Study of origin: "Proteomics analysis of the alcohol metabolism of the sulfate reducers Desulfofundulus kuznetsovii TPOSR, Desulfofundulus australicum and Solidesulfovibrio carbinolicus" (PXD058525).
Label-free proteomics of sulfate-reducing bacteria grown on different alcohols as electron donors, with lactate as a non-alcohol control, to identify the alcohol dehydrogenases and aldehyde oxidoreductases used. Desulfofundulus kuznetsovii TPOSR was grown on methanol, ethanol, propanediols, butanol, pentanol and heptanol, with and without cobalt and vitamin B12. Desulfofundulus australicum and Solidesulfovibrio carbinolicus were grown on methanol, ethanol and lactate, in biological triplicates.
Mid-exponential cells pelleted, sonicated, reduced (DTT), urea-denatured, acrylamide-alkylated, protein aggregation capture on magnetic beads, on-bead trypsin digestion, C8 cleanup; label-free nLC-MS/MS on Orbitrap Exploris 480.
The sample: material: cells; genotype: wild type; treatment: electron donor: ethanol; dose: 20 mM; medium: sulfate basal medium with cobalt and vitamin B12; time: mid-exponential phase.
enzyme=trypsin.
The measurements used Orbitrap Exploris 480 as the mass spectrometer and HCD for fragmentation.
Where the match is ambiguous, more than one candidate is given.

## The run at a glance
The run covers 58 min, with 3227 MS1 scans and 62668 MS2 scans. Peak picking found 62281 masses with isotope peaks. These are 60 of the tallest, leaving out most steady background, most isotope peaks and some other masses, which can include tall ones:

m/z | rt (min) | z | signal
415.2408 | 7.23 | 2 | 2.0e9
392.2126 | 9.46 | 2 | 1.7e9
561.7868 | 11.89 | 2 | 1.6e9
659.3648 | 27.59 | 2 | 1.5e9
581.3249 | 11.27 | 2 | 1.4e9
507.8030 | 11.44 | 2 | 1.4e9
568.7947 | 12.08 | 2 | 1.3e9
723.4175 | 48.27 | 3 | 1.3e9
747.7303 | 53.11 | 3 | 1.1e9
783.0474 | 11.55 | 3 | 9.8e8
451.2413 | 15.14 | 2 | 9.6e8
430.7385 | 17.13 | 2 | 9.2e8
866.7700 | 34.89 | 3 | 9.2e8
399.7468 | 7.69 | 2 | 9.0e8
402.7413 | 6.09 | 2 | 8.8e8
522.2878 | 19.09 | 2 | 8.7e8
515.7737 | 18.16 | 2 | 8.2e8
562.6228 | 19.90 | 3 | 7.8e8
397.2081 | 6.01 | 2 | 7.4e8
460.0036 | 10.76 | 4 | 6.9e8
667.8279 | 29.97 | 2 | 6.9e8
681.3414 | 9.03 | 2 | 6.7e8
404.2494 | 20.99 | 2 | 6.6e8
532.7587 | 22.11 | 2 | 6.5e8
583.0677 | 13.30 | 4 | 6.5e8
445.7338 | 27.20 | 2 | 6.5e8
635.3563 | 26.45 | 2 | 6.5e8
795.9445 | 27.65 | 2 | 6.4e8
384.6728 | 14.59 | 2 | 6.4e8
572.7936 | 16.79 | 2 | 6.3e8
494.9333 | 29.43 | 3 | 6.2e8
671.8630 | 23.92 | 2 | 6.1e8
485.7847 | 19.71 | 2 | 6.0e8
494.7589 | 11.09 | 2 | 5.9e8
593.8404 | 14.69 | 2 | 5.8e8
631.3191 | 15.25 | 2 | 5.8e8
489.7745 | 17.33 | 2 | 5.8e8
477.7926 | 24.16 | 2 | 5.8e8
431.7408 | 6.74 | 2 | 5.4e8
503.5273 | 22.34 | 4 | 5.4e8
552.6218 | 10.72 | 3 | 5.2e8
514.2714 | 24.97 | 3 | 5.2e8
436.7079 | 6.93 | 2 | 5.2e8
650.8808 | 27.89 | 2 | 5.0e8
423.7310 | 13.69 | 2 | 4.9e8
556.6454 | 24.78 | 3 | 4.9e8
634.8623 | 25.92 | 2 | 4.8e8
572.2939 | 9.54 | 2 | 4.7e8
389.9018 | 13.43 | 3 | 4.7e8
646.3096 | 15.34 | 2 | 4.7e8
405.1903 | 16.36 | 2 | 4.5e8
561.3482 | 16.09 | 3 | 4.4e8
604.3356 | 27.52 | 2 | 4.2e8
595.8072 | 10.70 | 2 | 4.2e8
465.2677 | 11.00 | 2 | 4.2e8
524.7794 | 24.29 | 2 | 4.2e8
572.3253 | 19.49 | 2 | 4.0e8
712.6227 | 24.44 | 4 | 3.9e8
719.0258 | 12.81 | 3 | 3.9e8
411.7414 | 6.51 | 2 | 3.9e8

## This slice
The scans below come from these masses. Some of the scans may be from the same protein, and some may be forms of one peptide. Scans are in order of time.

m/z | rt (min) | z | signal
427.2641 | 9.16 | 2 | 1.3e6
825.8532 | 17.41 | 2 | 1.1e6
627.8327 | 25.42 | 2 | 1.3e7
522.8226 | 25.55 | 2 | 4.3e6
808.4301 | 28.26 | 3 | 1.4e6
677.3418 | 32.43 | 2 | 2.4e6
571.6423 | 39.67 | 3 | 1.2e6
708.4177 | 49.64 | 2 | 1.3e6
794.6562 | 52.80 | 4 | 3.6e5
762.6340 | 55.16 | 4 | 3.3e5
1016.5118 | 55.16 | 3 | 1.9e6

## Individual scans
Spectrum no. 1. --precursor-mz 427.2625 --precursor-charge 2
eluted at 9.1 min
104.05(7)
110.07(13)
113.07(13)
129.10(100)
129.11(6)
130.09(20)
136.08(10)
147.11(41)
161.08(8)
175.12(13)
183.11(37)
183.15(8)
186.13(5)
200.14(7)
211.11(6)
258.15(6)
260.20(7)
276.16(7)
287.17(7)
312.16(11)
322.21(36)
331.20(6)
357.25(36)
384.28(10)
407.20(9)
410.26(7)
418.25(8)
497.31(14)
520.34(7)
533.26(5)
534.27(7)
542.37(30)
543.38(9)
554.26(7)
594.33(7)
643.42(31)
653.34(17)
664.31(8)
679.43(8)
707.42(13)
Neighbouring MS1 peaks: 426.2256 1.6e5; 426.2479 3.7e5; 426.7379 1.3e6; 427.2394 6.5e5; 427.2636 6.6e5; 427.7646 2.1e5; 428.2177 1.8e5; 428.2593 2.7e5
Interpreted peaks: 129.10 [y1-H2O], 147.11 [y1], 183.11 [a2], 322.21 [y6++], 357.25 [y3], 643.42 [y6], 542.37 [y5], 130.09 [y1-NH3], 707.42 [b7], 312.16 [b3], 287.17 [int TGK], 260.20 [y2], 594.33 [b6], 258.15 [int VTG], 211.11 [b2], 186.13 [int GK]
Candidate: (pyro)-QVTGKPIK (prob. 0.99)
Protein: Signal recognition particle protein (ffh, A0A4P6HYX9, Solidesulfovibrio carbinolicus)

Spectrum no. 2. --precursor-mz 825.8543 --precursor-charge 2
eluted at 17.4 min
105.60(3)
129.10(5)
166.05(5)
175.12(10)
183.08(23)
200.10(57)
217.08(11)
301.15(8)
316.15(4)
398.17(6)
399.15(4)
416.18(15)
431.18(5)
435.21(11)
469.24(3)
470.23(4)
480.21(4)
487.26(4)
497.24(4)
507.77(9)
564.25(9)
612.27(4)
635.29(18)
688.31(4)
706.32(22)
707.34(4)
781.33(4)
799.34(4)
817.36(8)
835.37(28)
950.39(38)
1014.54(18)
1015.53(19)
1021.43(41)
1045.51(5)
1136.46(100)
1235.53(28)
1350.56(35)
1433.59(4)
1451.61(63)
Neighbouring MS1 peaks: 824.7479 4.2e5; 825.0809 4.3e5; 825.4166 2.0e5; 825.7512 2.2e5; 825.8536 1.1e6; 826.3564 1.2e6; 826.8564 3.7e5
Interpreted peaks: 1136.46 [y10], 1451.61 [y13], 200.10 [b2], 1021.43 [y9], 950.39 [y8], 1350.56 [y12], 1235.53 [y11], 835.37 [y7], 183.08 [b2-NH3], 706.32 [y6], 635.29 [y5], 416.18 [b4], 217.08 [int TD], 435.21 [y3], 175.12 [y1], 564.25 [y4], 301.15 [b3], 817.36 [y7-H2O], 398.17 [b4-H2O], 431.18 [int TDVD], 781.33 [y14-H2O++], 1433.59 [y13-H2O], 399.15 [b4-NH3], 316.15 [int TDV], 497.24 [b5-H2O], 688.31 [y6-H2O], 612.27 [b6-H2O]
Candidate: AQTDVDADEAAEMER (prob. 0.99)
Protein: Signal recognition particle protein (ffh, A0A4P6HYX9, Solidesulfovibrio carbinolicus)

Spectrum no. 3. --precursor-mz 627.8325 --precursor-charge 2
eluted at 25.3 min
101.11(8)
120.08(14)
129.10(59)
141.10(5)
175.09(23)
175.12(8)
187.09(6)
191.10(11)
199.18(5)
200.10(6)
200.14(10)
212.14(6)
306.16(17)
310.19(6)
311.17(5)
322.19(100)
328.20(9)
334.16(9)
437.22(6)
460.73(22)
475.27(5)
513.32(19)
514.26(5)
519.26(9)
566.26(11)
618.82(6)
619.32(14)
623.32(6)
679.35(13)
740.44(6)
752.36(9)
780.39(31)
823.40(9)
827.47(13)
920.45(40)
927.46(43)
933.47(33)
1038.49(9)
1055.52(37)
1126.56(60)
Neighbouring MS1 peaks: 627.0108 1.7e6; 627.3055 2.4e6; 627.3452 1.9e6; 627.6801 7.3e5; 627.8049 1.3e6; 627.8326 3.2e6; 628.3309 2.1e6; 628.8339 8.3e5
Interpreted peaks: 322.19 [y2], 1126.56 [y9], 927.46 [y7], 1055.52 [y8], 933.47 [b8], 780.39 [y6], 120.08 [imm(F)], 619.32 [precursor-NH3++], 679.35 [y5], 566.26 [y4], 200.14 [b2], 328.20 [b3], 1038.49 [y8-NH3], 519.26 [y8-H2O++], 175.12 [y1], 101.11 [a1], 618.82 [precursor-H2O++], 310.19 [b3-H2O], 437.22 [y3], 200.10 [int AQ], 475.27 [b4], 311.17 [b3-NH3]
Candidate: KAQFTLEDFR (prob. 0.99)
Protein: Signal recognition particle protein (ffh, A0A4P6HYX9, Solidesulfovibrio carbinolicus)
Probably mixed in: FWPAEGYQAGK (2+, m/z 627.30): 334.16 [b2], 623.32 [y6], 752.36 [y7], 823.40 [y8], 920.45 [y9]

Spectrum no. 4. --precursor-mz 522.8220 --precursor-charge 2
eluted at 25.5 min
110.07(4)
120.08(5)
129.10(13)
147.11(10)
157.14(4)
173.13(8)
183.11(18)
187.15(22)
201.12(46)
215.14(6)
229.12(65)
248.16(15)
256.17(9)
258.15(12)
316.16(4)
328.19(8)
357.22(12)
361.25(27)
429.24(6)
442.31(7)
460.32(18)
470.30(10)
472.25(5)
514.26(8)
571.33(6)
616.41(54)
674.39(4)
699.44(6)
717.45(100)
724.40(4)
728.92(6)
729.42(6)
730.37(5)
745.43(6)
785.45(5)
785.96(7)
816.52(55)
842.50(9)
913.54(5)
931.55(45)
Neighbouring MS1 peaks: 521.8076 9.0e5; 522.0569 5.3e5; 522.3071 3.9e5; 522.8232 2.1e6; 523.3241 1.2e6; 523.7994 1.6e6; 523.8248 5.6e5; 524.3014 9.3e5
Interpreted peaks: 717.45 [y7], 229.12 [b2], 816.52 [y8], 616.41 [y6], 201.12 [a2], 931.55 [y9], 361.25 [y3], 187.15 [int LT-CO], 460.32 [y4], 248.16 [y2], 129.10 [y1-H2O], 357.22 [int VTGV], 258.15 [int VTG], 147.11 [y1], 256.17 [int GVV], 328.19 [b3], 442.31 [y4-H2O], 699.44 [y7-H2O], 215.14 [int LT], 429.24 [b4], 913.54 [y9-H2O]
Candidate: LDVTGVVLTK (prob. 0.99)
Protein: Signal recognition particle protein (ffh, A0A4P6HYX9, Solidesulfovibrio carbinolicus)

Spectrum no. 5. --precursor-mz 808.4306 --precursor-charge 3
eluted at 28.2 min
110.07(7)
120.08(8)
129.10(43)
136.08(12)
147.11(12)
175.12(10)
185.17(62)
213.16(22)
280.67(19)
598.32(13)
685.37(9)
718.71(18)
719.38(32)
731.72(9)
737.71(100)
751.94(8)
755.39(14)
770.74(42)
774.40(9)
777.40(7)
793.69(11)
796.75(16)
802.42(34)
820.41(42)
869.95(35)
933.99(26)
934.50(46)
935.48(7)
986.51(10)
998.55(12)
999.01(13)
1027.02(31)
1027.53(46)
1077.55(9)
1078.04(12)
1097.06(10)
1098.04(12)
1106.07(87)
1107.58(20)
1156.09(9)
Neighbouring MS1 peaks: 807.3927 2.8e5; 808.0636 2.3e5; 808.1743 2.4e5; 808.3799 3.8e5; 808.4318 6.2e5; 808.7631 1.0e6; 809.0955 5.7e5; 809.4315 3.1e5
Interpreted peaks: 737.71 [y20+++], 1106.07 [y20++], 185.17 [a2], 1027.53 [y18++ iso1], 820.41 [y14++], 770.74 [y21+++], 869.95 [y15++], 802.42 [precursor-H2O+++], 719.38 [y12++], 1027.02 [y18++], 933.99 [y16++], 213.16 [b2], 280.67 [y5++], 718.71 [y19+++], 755.39 [y7-NH3], 598.32 [y10++], 136.08 [imm(Y)], 175.12 [y1], 986.51 [b10], 1097.06 [y20-H2O++], 1077.55 [y19++], 120.08 [imm(F)], 935.48 [y8]
Candidate: LVGTGEKVSDLELFYPDRAASR (prob. 0.99)
Protein: Signal recognition particle protein (ffh, A0A4P6HYX9, Solidesulfovibrio carbinolicus)

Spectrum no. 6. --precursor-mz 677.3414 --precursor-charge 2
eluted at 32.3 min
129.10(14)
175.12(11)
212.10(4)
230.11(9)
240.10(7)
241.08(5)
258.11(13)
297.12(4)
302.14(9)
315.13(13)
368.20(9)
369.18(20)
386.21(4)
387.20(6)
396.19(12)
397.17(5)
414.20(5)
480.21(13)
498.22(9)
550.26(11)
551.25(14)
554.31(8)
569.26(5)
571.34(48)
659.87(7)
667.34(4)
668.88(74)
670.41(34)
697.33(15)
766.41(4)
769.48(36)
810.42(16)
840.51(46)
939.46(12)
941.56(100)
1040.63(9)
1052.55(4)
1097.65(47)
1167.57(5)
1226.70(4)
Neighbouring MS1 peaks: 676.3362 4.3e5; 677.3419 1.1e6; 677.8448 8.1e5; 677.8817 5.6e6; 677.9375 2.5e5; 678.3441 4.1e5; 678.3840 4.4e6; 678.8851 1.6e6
Interpreted peaks: 810.42 [y6], 697.33 [y5], 939.46 [y7], 175.12 [y1], 550.26 [y4], 302.14 [b3], 387.20 [y3], 1167.57 [y9], 1052.55 [y8]
Candidate: VSDLELFYPDR (prob. 0.90)
Protein: Signal recognition particle protein (ffh, A0A4P6HYX9, Solidesulfovibrio carbinolicus)
Probably mixed in: QEGVTAVVPLWR (2+, m/z 677.88): 258.11 [b2], 315.13 [b3], 414.20 [b4], 571.34 [y4], 670.41 [y5], 769.48 [y6], 840.51 [y7], 941.56 [y8], 1040.63 [y9], 1097.65 [y10], 1226.70 [y11]

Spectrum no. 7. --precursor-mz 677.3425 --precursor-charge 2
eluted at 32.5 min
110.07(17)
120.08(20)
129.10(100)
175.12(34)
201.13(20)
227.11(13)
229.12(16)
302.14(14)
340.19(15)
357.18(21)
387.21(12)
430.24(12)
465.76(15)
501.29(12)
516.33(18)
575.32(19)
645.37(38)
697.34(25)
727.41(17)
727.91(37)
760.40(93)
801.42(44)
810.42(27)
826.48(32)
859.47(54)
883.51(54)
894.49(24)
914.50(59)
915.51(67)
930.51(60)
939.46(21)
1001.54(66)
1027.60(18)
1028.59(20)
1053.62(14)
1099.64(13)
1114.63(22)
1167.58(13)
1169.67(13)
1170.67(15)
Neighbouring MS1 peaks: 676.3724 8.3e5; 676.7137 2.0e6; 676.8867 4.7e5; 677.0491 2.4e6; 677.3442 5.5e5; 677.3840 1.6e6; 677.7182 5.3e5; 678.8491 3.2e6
The same precursor as scan 6 and at about the same time. The peaks in common include that scan's b3, y1, y3, y5, y6, y7 and y9.
Interpreted peaks: 175.12 [y1], 810.42 [y6], 697.34 [y5], 939.46 [y7], 120.08 [imm(F)], 302.14 [b3], 1167.58 [y9], 387.21 [y3]
Candidate: VSDLELFYPDR (prob. 0.90)
Protein: Signal recognition particle protein (ffh, A0A4P6HYX9, Solidesulfovibrio carbinolicus)
Probably mixed in: KIGFEPELLAAVDEVNKR (3+, m/z 676.71): 516.33 [y4], 575.32 [b5], 645.37 [y5], 760.40 [y6], 801.42 [b7], 859.47 [y7], 914.50 [b8], 930.51 [y8], 1001.54 [y9], 1114.63 [y10], 1169.67 [b11]

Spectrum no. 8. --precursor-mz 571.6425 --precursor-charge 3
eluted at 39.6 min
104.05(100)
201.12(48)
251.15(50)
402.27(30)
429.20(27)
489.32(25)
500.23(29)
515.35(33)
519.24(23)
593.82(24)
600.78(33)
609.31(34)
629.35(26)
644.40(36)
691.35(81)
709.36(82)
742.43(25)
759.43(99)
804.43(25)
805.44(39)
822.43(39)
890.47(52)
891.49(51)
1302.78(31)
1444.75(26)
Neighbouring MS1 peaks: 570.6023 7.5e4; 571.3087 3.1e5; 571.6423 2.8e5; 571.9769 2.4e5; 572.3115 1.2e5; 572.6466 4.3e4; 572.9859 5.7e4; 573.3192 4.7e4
Interpreted peaks: 104.05 [imm(M)], 759.43 [y7], 709.36 [b6], 691.35 [b12++], 890.47 [y8], 251.15 [b2], 822.43 [b7], 805.44 [b7-H2O iso1], 644.40 [y6], 515.35 [y5], 402.27 [y4], 429.20 [int DELA], 1444.75 [y13-NH3], 804.43 [b7-H2O]
Candidate: LHIDETLMDELAAIK as its M+1 isotope (prob. 0.99)
Protein: Signal recognition particle protein (ffh, A0A4P6HYX9, Solidesulfovibrio carbinolicus)

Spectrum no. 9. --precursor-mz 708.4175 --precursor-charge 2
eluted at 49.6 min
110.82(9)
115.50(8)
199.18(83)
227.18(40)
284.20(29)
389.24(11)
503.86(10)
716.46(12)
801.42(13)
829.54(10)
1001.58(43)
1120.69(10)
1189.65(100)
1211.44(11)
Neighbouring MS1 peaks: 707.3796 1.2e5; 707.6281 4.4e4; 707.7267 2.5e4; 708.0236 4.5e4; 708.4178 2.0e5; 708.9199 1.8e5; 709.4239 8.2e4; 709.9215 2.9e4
Interpreted peaks: 1189.65 [y11], 199.18 [a2], 1001.58 [y9], 227.18 [b2], 284.20 [b3], 716.46 [y6], 389.24 [y3], 829.54 [y7]
Candidate: ILGMGDILTLIEK (prob. 0.99)
Protein: Signal recognition particle protein (ffh, A0A4P6HYX9, Solidesulfovibrio carbinolicus)

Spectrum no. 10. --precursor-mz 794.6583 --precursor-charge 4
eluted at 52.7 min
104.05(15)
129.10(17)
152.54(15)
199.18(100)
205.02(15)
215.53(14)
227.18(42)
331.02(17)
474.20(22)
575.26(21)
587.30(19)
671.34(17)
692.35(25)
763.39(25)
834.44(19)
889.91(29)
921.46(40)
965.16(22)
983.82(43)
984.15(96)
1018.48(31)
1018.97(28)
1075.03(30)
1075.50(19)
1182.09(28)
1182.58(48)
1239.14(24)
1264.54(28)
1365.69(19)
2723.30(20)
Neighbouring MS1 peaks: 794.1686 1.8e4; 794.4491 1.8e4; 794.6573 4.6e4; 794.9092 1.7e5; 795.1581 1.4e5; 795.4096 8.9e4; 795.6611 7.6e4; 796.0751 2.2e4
Interpreted peaks: 199.18 [a2], 984.15 [y27+++ iso1], 1182.58 [y21++ iso1], 983.82 [y27+++], 227.18 [b2], 1018.48 [y18++], 1075.03 [y19++], 889.91 [y16++], 1182.09 [y21++], 763.39 [y6], 692.35 [y5], 575.26 [y10++], 587.30 [b6], 129.10 [y1-H2O], 104.05 [imm(M)]
Candidate: ILGMGDILTLIEKAQTDVDADEAAEMERK (prob. 0.90)
Protein: Signal recognition particle protein (ffh, A0A4P6HYX9, Solidesulfovibrio carbinolicus)

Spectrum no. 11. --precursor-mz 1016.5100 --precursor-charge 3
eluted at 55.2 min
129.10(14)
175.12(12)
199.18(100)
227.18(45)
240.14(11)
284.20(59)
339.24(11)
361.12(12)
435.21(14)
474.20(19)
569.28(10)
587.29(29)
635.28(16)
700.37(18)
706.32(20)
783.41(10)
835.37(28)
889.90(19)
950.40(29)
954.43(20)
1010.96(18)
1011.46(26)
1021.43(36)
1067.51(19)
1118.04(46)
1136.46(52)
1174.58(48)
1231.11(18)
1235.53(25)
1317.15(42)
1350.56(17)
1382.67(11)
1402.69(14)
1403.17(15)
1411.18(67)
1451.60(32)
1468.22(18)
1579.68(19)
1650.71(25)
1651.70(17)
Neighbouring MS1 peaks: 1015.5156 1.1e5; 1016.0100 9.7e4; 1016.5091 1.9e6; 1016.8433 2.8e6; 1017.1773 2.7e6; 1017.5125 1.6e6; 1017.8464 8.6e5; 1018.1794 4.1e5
Relative to scan 10, the neutral mass is about 128.10 Da lighter. Shared peaks include scan 10's b2 and b6. Moved by the same mass, divided by the ion's charge: scan 10's y6 to 635.28 (y5 here), y18++ to 954.43 (y17++ here), y19++ to 1010.96 (y18++ here), y21++ to 1118.04 (y20++ here).
Interpreted peaks: 199.18 [a2], 1411.18 [y26++], 284.20 [b3], 1136.46 [y10], 1174.58 [y21++], 1118.04 [y20++], 227.18 [b2], 1317.15 [y24++], 1021.43 [y9], 1451.60 [y13], 587.29 [b6], 950.40 [y8], 835.37 [y7], 1011.46 [y18++ iso1], 1235.53 [y11], 1650.71 [y15], 706.32 [y6], 954.43 [y17++], 889.90 [y16++], 1067.51 [y19++], 1579.68 [y14], 1010.96 [y18++], 700.37 [b7], 1231.11 [y22++], 1350.56 [y12], 635.28 [y5], 1402.69 [y26-NH3++], 435.21 [y3], 361.12 [int GMGD], 175.12 [y1], 1382.67 [y25++], 569.28 [b6-H2O]
Candidate: ILGMGDILTLIEKAQTDVDADEAAEMER (prob. 0.99)
Protein: Signal recognition particle protein (ffh, A0A4P6HYX9, Solidesulfovibrio carbinolicus)

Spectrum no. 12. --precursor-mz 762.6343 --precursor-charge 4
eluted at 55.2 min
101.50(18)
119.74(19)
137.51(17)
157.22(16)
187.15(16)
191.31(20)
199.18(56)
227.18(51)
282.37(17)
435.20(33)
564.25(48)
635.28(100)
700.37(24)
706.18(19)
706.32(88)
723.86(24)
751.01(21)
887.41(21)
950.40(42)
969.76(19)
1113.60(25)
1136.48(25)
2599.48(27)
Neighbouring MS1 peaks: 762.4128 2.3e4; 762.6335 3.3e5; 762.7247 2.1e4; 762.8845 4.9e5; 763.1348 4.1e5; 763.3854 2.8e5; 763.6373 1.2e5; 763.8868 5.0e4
The same neutral mass as scan 11, in a different charge state and at about the same time. The peaks in common include that scan's b2, b7, y3, y5, y6 and y8.
Interpreted peaks: 635.28 [y5], 706.32 [y6], 199.18 [a2], 227.18 [b2], 564.25 [y4], 950.40 [y8], 435.20 [y3], 700.37 [b7]
Candidate: ILGMGDILTLIEKAQTDVDADEAAEMER (prob. 0.90)
Protein: Signal recognition particle protein (ffh, A0A4P6HYX9, Solidesulfovibrio carbinolicus)

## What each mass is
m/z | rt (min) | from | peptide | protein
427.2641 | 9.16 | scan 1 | (pyro)-QVTGKPIK | ffh
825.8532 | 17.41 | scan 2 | AQTDVDADEAAEMER | ffh
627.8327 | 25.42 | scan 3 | KAQFTLEDFR | ffh
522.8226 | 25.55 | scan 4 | LDVTGVVLTK | ffh
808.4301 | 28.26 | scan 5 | LVGTGEKVSDLELFYPDRAASR | ffh
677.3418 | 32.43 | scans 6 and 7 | VSDLELFYPDR | ffh
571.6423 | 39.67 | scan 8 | LHIDETLMDELAAIK as its M+1 isotope | ffh
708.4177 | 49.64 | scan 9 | ILGMGDILTLIEK | ffh
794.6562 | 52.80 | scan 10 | ILGMGDILTLIEKAQTDVDADEAAEMERK | ffh
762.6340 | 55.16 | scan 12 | ILGMGDILTLIEKAQTDVDADEAAEMER | ffh
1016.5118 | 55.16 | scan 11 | ILGMGDILTLIEKAQTDVDADEAAEMER | ffh

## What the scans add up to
- Scans 1, 2, 3, 4, 5, 6, 7, 8, 9, 10, 11 and 12: 10 peptides of Signal recognition particle protein (ffh, A0A4P6HYX9, Solidesulfovibrio carbinolicus). These scans cover residues 194-208, 239-248, 263-321 and 324-333 of its 508 residues.